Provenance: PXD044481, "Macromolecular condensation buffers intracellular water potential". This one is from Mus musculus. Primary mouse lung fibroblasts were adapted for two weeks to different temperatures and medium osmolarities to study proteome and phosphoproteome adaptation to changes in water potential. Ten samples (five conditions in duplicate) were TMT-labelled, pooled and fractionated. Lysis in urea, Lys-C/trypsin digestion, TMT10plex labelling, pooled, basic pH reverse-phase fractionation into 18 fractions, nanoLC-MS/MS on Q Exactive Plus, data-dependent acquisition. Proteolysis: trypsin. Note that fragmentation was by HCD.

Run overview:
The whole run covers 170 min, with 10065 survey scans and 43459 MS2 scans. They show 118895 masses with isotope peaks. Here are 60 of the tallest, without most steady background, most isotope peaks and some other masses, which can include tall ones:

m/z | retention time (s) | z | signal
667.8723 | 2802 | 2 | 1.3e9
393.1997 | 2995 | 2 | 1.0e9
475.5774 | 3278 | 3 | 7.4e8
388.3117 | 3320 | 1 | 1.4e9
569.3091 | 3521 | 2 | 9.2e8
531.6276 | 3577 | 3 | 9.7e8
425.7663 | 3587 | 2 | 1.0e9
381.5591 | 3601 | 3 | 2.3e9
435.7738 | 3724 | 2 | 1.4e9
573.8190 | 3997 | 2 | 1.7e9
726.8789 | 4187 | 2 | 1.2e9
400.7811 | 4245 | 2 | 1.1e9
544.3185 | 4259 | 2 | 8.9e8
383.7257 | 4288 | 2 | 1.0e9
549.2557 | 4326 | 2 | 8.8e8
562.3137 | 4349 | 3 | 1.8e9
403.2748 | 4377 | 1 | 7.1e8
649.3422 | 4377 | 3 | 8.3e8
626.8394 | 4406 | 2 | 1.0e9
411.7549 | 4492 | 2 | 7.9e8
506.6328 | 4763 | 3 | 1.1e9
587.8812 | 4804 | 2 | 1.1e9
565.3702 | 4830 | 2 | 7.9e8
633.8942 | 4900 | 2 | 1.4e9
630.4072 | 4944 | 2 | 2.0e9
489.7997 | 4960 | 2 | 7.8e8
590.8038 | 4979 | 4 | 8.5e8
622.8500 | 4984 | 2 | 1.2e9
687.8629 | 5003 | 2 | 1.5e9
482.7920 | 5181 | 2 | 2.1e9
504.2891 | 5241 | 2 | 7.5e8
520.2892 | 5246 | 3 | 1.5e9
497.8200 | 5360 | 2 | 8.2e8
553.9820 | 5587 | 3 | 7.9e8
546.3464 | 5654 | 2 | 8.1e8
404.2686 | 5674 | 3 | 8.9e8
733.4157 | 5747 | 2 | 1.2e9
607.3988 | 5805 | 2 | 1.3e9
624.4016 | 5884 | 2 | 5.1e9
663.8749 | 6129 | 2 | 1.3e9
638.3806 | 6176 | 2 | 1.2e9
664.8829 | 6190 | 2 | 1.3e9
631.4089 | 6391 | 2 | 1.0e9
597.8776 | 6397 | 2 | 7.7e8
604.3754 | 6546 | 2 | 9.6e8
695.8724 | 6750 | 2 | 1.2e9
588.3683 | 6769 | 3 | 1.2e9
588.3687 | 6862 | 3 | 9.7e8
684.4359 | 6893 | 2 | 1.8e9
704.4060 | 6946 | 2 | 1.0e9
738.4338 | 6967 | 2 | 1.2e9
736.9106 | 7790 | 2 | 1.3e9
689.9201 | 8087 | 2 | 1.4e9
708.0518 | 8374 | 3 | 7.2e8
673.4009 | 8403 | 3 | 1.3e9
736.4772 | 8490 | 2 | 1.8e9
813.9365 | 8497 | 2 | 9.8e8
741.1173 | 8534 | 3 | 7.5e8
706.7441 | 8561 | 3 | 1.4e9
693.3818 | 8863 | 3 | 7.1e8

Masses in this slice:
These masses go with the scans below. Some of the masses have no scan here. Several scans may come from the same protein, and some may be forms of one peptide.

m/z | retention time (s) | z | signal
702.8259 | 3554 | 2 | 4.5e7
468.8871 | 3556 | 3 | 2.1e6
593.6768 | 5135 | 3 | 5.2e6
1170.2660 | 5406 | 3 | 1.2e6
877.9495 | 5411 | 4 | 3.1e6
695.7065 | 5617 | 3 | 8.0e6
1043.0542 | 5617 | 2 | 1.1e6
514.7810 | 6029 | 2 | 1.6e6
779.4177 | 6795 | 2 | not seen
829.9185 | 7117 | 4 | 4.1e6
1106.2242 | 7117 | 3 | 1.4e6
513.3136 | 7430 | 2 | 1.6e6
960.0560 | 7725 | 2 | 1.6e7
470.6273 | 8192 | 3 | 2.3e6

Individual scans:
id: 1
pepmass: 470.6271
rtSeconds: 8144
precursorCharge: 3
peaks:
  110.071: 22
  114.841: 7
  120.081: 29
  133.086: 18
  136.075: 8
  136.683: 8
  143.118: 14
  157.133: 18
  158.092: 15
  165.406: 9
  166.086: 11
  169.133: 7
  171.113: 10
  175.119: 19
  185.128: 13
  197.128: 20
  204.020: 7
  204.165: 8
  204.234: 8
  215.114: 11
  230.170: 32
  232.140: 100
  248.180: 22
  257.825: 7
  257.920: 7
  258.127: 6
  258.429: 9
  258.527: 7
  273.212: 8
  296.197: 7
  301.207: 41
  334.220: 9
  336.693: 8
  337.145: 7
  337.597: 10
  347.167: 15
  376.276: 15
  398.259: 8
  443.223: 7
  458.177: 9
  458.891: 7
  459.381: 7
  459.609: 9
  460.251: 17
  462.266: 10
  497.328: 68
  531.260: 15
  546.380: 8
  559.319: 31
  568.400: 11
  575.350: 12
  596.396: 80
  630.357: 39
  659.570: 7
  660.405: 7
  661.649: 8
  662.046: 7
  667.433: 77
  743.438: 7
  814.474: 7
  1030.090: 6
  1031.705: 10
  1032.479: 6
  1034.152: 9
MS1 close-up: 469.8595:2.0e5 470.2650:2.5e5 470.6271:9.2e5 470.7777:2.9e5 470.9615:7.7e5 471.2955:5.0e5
Labelled peaks: 175.12 y1 +R, 232.14 y2 +G, 347.17 y3 +D, 460.25 y4 +L, 559.32 y5 +V, 630.36 y6 +A, 743.44 y7 +I, 814.47 y8 +A, 301.21 b1 +[+229.1629]-A, 398.26 b2 +P, 497.33 b3 +V, 596.40 b4 +V, 667.43 b5 +A, 158.09 y1-17, 215.11 y2-17, 443.22 y4-17, 273.21 a1, 568.40 a4, 143.12 VA-28 internal, 157.13 AI-28 internal, 169.13 PV-28 internal, 171.11 VA internal, 185.13 AI internal, 197.13 PV internal, 296.20 PVV internal, 230.17 cleaved tag
Potential peptides:
  [+229.1629]-APVVAIAVLDGR (99%)
From: Lethal(2) giant larvae protein homolog 1 (Llgl1, Q80Y17)

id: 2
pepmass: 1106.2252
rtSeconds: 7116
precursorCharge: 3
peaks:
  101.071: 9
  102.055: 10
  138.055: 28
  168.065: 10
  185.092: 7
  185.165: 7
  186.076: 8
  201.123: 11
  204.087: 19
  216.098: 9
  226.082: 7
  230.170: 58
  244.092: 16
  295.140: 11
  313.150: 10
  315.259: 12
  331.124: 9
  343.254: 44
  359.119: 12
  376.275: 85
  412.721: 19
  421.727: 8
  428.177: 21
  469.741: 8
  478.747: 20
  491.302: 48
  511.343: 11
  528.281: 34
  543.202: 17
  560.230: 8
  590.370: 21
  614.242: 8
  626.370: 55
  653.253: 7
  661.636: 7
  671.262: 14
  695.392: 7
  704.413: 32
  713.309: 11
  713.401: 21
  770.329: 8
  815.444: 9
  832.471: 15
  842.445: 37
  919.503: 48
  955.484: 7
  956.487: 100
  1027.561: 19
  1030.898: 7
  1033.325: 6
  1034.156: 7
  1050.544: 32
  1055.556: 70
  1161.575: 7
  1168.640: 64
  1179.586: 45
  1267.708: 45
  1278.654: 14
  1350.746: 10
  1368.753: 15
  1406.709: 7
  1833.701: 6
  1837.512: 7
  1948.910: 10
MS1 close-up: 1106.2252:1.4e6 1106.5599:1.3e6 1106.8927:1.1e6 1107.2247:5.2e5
Labelled peaks: 376.28 y1 +K[+229.1629], 491.30 y2 +D, 590.37 y3 +V, 704.41 y4 +N, 832.47 y5 +Q, 919.50 y6 +S, 1050.54 y7 +M, 1179.59 y8 +E, 1278.65 y9 +V, 1406.71 y10 +Q, 1948.91 y15, 343.25 b1 +[+229.1629]-L, 511.34 b3 +PA, 626.37 b4 +D, 713.40 b5 +S, 842.45 b6 +E, 956.49 b7 +N, 1055.56 b8 +V, 1168.64 b9 +L, 1267.71 b10 +V, 1368.75 b11 +T, 815.44 y5-17, 1161.58 y8-18, 695.39 b5-18, 1350.75 b11-18, 315.26 a1, 1027.56 a8, 185.09 PS internal, 201.12 VT internal, 216.10 SQ internal, 226.08 EN-18 internal, 244.09 EN internal, 295.14 PSQ-18 internal, 313.15 PSQ internal, 331.12 SEN internal, 359.12 QDD internal, 428.18 PSQD internal, 543.20 PSQDD internal, 614.24 PADSEN internal, 671.26 PSQDDQ internal, 101.07 immonium Q, 102.06 immonium E, 230.17 cleaved tag
Potential peptides:
  [+229.1629]-LPADSENVLVTPSQDDQVEMSQNVDK[+229.1629] (99%)
From: TP53-binding protein 1 (Tp53bp1, P70399)

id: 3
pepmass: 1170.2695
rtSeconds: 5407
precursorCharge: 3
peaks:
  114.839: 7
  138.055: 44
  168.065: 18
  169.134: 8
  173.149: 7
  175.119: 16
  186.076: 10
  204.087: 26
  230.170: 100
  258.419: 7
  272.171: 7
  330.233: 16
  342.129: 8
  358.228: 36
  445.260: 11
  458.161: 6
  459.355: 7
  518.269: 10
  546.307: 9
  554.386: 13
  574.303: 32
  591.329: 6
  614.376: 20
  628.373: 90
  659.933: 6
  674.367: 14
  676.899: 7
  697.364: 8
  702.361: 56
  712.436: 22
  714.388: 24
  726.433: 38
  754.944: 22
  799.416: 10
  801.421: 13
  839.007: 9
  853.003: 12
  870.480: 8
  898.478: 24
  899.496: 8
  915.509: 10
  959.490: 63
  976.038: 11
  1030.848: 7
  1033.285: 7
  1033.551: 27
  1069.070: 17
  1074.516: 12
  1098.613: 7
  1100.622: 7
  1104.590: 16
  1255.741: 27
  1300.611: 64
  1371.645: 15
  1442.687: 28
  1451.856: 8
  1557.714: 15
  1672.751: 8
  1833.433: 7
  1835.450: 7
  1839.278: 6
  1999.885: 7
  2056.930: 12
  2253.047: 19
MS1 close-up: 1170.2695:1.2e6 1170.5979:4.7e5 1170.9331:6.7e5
Labelled peaks: 175.12 y1 +R, 518.27 y4 +SQQ, 714.39 y6 +PV, 801.42 y7 +S, 959.49 y9 +SA, 1074.52 y10 +D, 1300.61 y12 +PE, 1371.65 y13 +A, 1442.69 y14 +A, 1557.71 y15 +D, 1672.75 y16 +D, 1999.89 y19 +PVM, 2056.93 y20 +G, 2253.05 y22 +PV, 358.23 b1 +[+229.1629]-Q, 445.26 b2 +S, 574.30 b3 +E, 702.36 b4 +Q, 799.42 b5 +P, 898.48 b6 +V, 1255.74 b7 +K[+229.1629], 628.37 b7(2+), 676.90 b8(2+) +P, 1451.86 b9 +V, 726.43 b9(2+), 754.94 b10(2+) +G, 853.00 b12(2+) +PV, 976.04 b14(2+) +MD, 1033.55 b15(2+) +D, 1069.07 b16(2+) +A, 1104.59 b17(2+) +A, 697.36 y6-17, 330.23 a1, 546.31 a3, 674.37 a4, 342.13 PED internal, 554.39 PVK[+229.1629] internal, 230.17 cleaved tag
Potential peptides:
  [+229.1629]-QSEQPVK[+229.1629]PVGPVMDDAAPEDSASPVSQQR via the M+1 peak (99%)
From: TP53-binding protein 1 (Tp53bp1, P70399)

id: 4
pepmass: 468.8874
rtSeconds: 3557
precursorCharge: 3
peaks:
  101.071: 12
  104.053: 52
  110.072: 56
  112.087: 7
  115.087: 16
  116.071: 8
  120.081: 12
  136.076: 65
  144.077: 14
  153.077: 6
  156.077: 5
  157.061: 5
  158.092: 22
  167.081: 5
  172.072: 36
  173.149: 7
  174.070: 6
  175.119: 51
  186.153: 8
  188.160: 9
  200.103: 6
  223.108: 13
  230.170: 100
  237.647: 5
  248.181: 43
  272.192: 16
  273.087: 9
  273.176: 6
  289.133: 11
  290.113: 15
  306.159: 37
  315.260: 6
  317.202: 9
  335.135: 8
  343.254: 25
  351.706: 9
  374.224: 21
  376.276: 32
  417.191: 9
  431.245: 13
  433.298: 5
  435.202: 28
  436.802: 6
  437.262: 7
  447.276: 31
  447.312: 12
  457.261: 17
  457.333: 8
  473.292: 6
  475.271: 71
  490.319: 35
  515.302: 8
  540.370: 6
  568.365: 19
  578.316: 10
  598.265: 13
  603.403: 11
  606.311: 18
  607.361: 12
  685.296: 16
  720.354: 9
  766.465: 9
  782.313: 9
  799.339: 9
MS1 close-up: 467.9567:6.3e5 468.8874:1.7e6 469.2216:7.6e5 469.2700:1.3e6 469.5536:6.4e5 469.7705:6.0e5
Labelled peaks: 175.12 y1 +R, 306.16 y2 +M, 435.20 y3 +E, 598.27 y4 +Y, 685.30 y5 +S, 799.34 y6 +N, 317.20 b1 +[+229.1629]-S, 374.22 b2 +G, 475.27 b3 +T, 606.31 b4 +M, 720.35 b5 +N, 158.09 y1-17, 289.13 y2-17, 417.19 y3-18, 782.31 y6-17, 457.26 b3-18, 447.28 a3, 578.32 a4, 104.05 immonium M, 112.09 immonium R-17, 136.08 immonium Y, 230.17 cleaved tag
Potential peptides:
  [+229.1629]-SGTMNSYEMR (99%)
From: Calpain-2 catalytic subunit (Capn2, O08529)

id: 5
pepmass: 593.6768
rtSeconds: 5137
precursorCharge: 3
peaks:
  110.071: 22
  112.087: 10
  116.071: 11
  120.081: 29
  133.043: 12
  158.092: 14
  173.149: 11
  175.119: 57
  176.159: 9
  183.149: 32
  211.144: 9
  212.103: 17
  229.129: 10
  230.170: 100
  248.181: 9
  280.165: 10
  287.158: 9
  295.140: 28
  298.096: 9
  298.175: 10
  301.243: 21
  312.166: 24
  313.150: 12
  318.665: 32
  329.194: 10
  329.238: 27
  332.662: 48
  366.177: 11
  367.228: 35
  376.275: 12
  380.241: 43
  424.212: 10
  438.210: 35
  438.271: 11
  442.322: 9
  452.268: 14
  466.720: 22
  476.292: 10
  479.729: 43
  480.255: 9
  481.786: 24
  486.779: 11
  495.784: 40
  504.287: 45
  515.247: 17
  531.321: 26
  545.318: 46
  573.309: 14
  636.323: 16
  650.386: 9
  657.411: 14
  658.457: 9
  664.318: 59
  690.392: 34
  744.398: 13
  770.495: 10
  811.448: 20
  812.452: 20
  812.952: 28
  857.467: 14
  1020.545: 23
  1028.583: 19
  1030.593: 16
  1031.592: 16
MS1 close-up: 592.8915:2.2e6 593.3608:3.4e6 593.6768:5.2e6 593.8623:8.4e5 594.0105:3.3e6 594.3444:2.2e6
Labelled peaks: 175.12 y1 +R, 480.26 y4 +SFA, 690.39 y6 +PL, 1020.55 y10, 380.24 b3(2+) +[+229.1629]-K[+229.1629]GD, 452.27 b5(2+) +GS, 495.78 b6(2+) +S, 545.32 b7(2+) +V, 650.39 b9(2+) +PL, 158.09 y1-17, 229.13 y2-17, 486.78 b6-18(2+), 280.17 PLS-18 internal, 298.18 PLS internal, 112.09 immonium R-17, 120.08 immonium F, 230.17 cleaved tag
Potential peptides:
  [+229.1629]-K[+229.1629]GDGSSVPLSFAR (99%)
From: Nucleolar MIF4G domain-containing protein 1 (Nom1, Q3UFM5)

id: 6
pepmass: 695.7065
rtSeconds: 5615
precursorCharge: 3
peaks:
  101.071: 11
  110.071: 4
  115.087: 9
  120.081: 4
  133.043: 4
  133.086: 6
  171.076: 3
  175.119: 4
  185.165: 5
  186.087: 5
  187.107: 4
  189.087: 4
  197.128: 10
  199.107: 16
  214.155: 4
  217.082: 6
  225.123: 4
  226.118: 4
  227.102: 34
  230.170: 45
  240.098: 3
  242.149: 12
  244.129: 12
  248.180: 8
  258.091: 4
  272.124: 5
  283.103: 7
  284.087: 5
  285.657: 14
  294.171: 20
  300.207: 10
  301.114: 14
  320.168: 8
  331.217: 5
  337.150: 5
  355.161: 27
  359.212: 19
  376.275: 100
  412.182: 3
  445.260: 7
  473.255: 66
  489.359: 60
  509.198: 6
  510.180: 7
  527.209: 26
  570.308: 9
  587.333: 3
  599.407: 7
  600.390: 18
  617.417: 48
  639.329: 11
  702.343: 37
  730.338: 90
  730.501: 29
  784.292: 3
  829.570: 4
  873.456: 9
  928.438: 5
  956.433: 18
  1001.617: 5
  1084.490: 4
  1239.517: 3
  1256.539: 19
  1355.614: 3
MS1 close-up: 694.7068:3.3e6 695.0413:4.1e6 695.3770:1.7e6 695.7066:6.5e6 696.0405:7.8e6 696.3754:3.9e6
Labelled peaks: 376.28 y1 +K[+229.1629], 489.36 y2 +I, 617.42 y3 +Q, 730.50 y4 +I, 829.57 y5 +V, 1001.62 y7 +GD, 359.21 b1 +[+229.1629]-E, 473.26 b2 +N, 570.31 b3 +P, 730.34 b4 +C[+57.0215], 956.43 b6 +PE, 1084.49 b7 +Q, 1256.54 b9 +GD, 1355.61 b10 +V, 599.41 y3-18, 600.39 y3-17, 1239.52 b9-17, 331.22 a1, 445.26 a2, 702.34 a4, 928.44 a6, 186.09 QG internal, 199.11 PE-28 internal, 214.16 IQ-28 internal, 227.10 PE internal, 242.15 IQ internal, 258.09 PC[+57.0215] internal, 272.12 GDV internal, 301.11 QGD internal, 337.15 PEQ-18 internal, 355.16 PEQ internal, 412.18 PEQG internal, 527.21 PEQGD internal, 101.07 immonium Q, 133.04 immonium C(cam), 230.17 cleaved tag
Potential peptides:
  [+229.1629]-ENPC[+57.0215]PEQGDVIQIK[+229.1629] (99%)
From: Negative elongation factor A (Nelfa, Q8BG30)

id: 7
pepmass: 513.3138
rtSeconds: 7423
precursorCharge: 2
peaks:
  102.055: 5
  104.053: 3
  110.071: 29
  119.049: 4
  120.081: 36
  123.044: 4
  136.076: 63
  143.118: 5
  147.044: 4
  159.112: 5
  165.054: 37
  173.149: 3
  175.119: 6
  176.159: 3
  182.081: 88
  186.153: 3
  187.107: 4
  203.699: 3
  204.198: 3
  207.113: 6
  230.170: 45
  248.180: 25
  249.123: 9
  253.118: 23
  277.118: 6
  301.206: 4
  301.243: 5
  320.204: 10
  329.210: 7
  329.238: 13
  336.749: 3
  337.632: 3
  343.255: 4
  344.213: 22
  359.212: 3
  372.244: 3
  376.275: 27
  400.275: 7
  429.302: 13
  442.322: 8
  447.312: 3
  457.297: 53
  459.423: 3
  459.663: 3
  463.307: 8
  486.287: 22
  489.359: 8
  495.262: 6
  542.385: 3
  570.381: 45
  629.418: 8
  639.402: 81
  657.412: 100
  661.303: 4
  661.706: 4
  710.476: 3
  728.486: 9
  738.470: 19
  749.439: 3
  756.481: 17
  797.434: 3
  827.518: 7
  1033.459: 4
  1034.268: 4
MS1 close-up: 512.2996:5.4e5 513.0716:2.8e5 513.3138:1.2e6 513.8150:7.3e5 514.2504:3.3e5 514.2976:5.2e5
Labelled peaks: no ion series assigned
Potential peptides: no confident match

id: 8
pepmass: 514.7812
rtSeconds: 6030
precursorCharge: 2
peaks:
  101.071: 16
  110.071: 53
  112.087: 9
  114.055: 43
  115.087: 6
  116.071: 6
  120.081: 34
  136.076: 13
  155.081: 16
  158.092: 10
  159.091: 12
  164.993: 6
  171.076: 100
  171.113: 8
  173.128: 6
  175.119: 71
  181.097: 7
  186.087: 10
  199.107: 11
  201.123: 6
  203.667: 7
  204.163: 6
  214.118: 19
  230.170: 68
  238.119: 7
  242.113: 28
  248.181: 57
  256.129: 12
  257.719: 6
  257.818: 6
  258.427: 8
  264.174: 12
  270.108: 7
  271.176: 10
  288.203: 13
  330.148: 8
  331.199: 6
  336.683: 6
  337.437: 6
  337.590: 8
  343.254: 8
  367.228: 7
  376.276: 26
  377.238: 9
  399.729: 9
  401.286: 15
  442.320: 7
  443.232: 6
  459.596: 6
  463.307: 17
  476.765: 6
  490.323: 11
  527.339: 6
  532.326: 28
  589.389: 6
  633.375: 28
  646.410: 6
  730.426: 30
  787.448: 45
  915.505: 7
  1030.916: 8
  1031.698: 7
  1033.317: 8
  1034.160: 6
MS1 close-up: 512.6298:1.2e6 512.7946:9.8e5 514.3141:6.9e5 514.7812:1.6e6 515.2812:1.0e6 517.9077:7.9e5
Labelled peaks: 175.12 y1 +R, 288.20 y2 +L, 401.29 y3 +L, 532.33 y4 +M, 633.38 y5 +T, 730.43 y6 +P, 787.45 y7 +G, 915.51 y9 +GA, 114.06 b1 +[+42.0106]-A, 171.08 b2 +G, 242.11 b3 +A, 158.09 y1-17, 271.18 y2-17, 214.12 a3, 155.08 GP internal, 171.11 PT-28 internal, 181.10 PT-18 internal, 186.09 GAG internal, 199.11 PT internal, 238.12 GPT-18 internal, 256.13 GPT internal, 330.15 PTM internal, 443.23 PTML internal, 112.09 immonium R-17
Potential peptides:
  [+42.0106]-AGAGPTMLLR (99%)
From: N-alpha-acetyltransferase 38, NatC auxiliary subunit (Naa38, Q9D2U5)

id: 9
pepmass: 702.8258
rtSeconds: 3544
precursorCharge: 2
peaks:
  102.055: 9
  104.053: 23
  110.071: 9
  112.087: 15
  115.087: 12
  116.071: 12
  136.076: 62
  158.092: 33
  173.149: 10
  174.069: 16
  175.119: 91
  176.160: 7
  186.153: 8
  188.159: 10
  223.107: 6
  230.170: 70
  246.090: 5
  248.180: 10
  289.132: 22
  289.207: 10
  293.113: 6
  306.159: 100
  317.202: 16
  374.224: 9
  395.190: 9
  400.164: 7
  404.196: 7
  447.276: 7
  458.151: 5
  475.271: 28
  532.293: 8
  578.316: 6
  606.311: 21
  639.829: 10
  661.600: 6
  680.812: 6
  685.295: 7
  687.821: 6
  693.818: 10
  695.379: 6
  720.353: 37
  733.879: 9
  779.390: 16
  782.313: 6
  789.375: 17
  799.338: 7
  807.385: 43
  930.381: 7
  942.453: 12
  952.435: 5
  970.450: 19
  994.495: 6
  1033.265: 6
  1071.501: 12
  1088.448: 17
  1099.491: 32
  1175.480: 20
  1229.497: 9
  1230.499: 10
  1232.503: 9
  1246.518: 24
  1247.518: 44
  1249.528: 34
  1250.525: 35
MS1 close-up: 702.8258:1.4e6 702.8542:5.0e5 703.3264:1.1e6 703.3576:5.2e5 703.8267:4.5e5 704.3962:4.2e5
Same neutral mass as scan 4, in a different charge state and at about the same time. Shared peaks include scan 4's b2, b3, b4, b5, y1, y2, y5 and y6.
Labelled peaks: 175.12 y1 +R, 306.16 y2 +M, 685.30 y5 +SYE, 799.34 y6 +N, 930.38 y7 +M, 1088.45 y9 +GT, 317.20 b1 +[+229.1629]-S, 374.22 b2 +G, 475.27 b3 +T, 606.31 b4 +M, 720.35 b5 +N, 807.39 b6 +S, 970.45 b7 +Y, 1099.49 b8 +E, 158.09 y1-17, 289.13 y2-17, 782.31 y6-17, 789.38 b6-18, 952.44 b7-18, 289.21 a1, 447.28 a3, 578.32 a4, 779.39 a6, 942.45 a7, 1071.50 a8, 693.82 precursor-18(2+), 246.09 MN internal, 293.11 YE internal, 102.06 immonium E, 104.05 immonium M, 112.09 immonium R-17, 136.08 immonium Y, 230.17 cleaved tag
Potential peptides:
  [+229.1629]-SGTMNSYEMR (99%)
From: Calpain-2 catalytic subunit (Capn2, O08529)

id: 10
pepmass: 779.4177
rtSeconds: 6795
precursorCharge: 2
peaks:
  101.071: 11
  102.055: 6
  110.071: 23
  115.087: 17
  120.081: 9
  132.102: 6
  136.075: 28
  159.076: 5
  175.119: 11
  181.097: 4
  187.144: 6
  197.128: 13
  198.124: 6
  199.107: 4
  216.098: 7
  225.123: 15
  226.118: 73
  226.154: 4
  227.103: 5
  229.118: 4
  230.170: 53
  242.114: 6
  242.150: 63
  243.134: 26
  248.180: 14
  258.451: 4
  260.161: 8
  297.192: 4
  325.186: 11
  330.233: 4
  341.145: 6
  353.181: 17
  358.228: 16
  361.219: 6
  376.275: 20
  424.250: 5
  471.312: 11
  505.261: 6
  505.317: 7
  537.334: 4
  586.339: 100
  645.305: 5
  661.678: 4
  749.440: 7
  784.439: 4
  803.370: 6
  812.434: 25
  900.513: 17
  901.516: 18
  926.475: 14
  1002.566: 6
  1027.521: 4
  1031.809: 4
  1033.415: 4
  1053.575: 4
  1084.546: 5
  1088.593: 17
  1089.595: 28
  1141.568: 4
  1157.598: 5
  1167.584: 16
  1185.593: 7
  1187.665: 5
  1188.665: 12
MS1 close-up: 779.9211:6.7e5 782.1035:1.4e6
Labelled peaks: 132.10 y1 +L, 260.16 y2 +Q, 358.23 b1 +[+229.1629]-Q, 471.31 b2 +L, 586.34 b3 +D, 812.43 b5 +PE, 926.48 b6 +N, 1027.52 b7 +T, 1084.55 b8 +G, 1185.59 b9 +T, 242.15 y2-18, 243.13 y2-17, 1167.58 b9-18, 330.23 a1, 784.44 a5, 1157.60 a9, 341.15 PEN internal, 101.07 immonium Q, 102.06 immonium E, 230.17 cleaved tag
Potential peptides:
  [+229.1629]-QLDPENTGTIQL (99%)
From: Calpain-2 catalytic subunit (Capn2, O08529)

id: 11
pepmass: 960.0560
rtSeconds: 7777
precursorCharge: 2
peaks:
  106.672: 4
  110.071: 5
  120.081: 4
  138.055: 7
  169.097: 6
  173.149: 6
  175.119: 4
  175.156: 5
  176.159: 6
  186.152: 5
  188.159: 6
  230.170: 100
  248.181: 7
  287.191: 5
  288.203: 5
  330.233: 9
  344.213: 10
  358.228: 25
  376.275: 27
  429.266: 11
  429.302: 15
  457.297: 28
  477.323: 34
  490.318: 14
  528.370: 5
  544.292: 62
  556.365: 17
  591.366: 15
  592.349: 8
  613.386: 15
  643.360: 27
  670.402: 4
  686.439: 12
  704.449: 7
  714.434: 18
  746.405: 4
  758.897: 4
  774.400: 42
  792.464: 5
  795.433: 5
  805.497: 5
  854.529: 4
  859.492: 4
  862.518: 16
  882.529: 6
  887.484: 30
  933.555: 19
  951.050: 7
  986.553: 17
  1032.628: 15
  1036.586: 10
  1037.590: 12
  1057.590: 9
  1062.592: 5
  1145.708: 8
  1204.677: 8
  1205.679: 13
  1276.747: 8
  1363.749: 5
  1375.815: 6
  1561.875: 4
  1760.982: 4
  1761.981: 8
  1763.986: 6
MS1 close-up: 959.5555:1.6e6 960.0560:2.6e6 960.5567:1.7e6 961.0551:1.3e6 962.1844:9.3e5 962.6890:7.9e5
Labelled peaks: 376.28 y1 +K[+229.1629], 490.32 y2 +N, 591.37 y3 +T, 704.45 y4 +L, 805.50 y5 +T, 862.52 y6 +G, 933.56 y7 +A, 1032.63 y8 +V, 1145.71 y9 +I, 1276.75 y10 +M, 1375.82 y11 +V, 1561.88 y13 +AD, 358.23 b1 +[+229.1629]-Q, 429.27 b2 +A, 544.29 b3 +D, 643.36 b4 +V, 774.40 b5 +M, 887.48 b6 +I, 986.55 b7 +V, 1057.59 b8 +A, 686.44 y4-18, 330.23 a1, 746.41 a5, 859.49 a6, 951.05 precursor-18(2+), 230.17 cleaved tag
Potential peptides:
  [+229.1629]-QADVMIVAGTLTNK[+229.1629] (99%)
From: NADH dehydrogenase [ubiquinone] iron-sulfur protein 7, mitochondrial (Ndufs7, Q9DC70)

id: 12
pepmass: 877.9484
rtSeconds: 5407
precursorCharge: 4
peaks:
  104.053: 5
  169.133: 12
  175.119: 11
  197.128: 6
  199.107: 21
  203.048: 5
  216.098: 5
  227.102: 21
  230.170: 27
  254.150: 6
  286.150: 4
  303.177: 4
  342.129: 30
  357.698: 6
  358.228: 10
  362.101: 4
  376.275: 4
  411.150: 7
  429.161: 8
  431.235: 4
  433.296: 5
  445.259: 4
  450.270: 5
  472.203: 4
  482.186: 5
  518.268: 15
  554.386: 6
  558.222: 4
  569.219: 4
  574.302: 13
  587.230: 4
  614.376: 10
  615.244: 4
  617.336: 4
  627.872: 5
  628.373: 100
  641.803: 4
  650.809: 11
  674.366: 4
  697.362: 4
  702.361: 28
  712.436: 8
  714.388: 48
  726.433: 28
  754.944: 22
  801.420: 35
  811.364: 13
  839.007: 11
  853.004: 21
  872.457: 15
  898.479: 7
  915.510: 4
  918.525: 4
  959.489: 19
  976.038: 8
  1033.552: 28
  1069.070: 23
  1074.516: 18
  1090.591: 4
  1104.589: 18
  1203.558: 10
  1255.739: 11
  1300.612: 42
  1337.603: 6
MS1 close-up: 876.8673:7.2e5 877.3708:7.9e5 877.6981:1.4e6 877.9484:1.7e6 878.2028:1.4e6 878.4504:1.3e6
Labelled peaks: 175.12 y1 +R, 303.18 y2 +Q, 431.24 y3 +Q, 518.27 y4 +S, 617.34 y5 +V, 714.39 y6 +P, 357.70 y6(2+), 801.42 y7 +S, 872.46 y8 +A, 959.49 y9 +S, 1074.52 y10 +D, 1203.56 y11 +E, 1300.61 y12 +P, 650.81 y12(2+), 358.23 b1 +[+229.1629]-Q, 445.26 b2 +S, 574.30 b3 +E, 702.36 b4 +Q, 898.48 b6 +PV, 1255.74 b7 +K[+229.1629], 628.37 b7(2+), 726.43 b9(2+) +PV, 754.94 b10(2+) +G, 853.00 b12(2+) +PV, 918.53 b13(2+) +M, 976.04 b14(2+) +D, 1033.55 b15(2+) +D, 1069.07 b16(2+) +A, 1104.59 b17(2+) +A, 286.15 y2-17, 697.36 y6-17, 641.80 y12-18(2+), 674.37 a4, 169.13 PV-28 internal, 197.13 PV internal, 199.11 PE-28 internal, 216.10 SQ internal, 227.10 PE internal, 254.15 PVG internal, 342.13 PED internal, 362.10 MDD internal, 429.16 PEDS internal, 450.27 PVGPV internal, 554.39 PVK[+229.1629] internal, 558.22 PVMDD internal, 587.23 PEDSAS internal, 104.05 immonium M, 230.17 cleaved tag
Potential peptides:
  [+229.1629]-QSEQPVK[+229.1629]PVGPVMDDAAPEDSASPVSQQR via the M+1 peak (99%)
From: TP53-binding protein 1 (Tp53bp1, P70399)

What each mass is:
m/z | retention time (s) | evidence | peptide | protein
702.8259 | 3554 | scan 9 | [+229.1629]-SGTMNSYEMR | Capn2
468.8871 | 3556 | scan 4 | [+229.1629]-SGTMNSYEMR | Capn2
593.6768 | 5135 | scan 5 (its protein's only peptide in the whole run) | [+229.1629]-K[+229.1629]GDGSSVPLSFAR | Nom1 (rests on one peptide)
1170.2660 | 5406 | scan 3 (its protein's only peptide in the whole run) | [+229.1629]-QSEQPVK[+229.1629]PVGPVMDDAAPEDSASPVSQQR via the M+1 peak | Tp53bp1 (rests on one peptide)
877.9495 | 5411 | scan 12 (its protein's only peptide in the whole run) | [+229.1629]-QSEQPVK[+229.1629]PVGPVMDDAAPEDSASPVSQQR via the M+1 peak | Tp53bp1 (rests on one peptide)
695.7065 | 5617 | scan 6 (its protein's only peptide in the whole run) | [+229.1629]-ENPC[+57.0215]PEQGDVIQIK[+229.1629] | Nelfa (rests on one peptide)
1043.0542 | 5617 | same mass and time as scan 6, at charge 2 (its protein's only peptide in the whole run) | [+229.1629]-ENPC[+57.0215]PEQGDVIQIK[+229.1629] | Nelfa (rests on one peptide)
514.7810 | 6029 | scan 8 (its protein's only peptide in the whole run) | [+42.0106]-AGAGPTMLLR | Naa38 (rests on one peptide)
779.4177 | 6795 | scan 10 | [+229.1629]-QLDPENTGTIQL | Capn2
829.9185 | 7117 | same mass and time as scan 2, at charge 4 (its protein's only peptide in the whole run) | [+229.1629]-LPADSENVLVTPSQDDQVEMSQNVDK[+229.1629] | Tp53bp1 (rests on one peptide)
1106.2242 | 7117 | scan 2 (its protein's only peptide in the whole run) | [+229.1629]-LPADSENVLVTPSQDDQVEMSQNVDK[+229.1629] | Tp53bp1 (rests on one peptide)
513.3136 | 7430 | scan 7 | unassigned | -
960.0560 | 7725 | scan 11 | [+229.1629]-QADVMIVAGTLTNK[+229.1629] | Ndufs7
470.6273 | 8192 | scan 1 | [+229.1629]-APVVAIAVLDGR | Llgl1

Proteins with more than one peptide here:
- Scans 2, 3 and 12: 2 peptides of TP53-binding protein 1 (Tp53bp1, P70399). These scans cover residues 559-584 and 1074-1102 of its 1969 residues.
- Scans 4, 9 and 10: 2 peptides of Calpain-2 catalytic subunit (Capn2, O08529). These scans cover residues 619-628 and 678-689 of its 700 residues.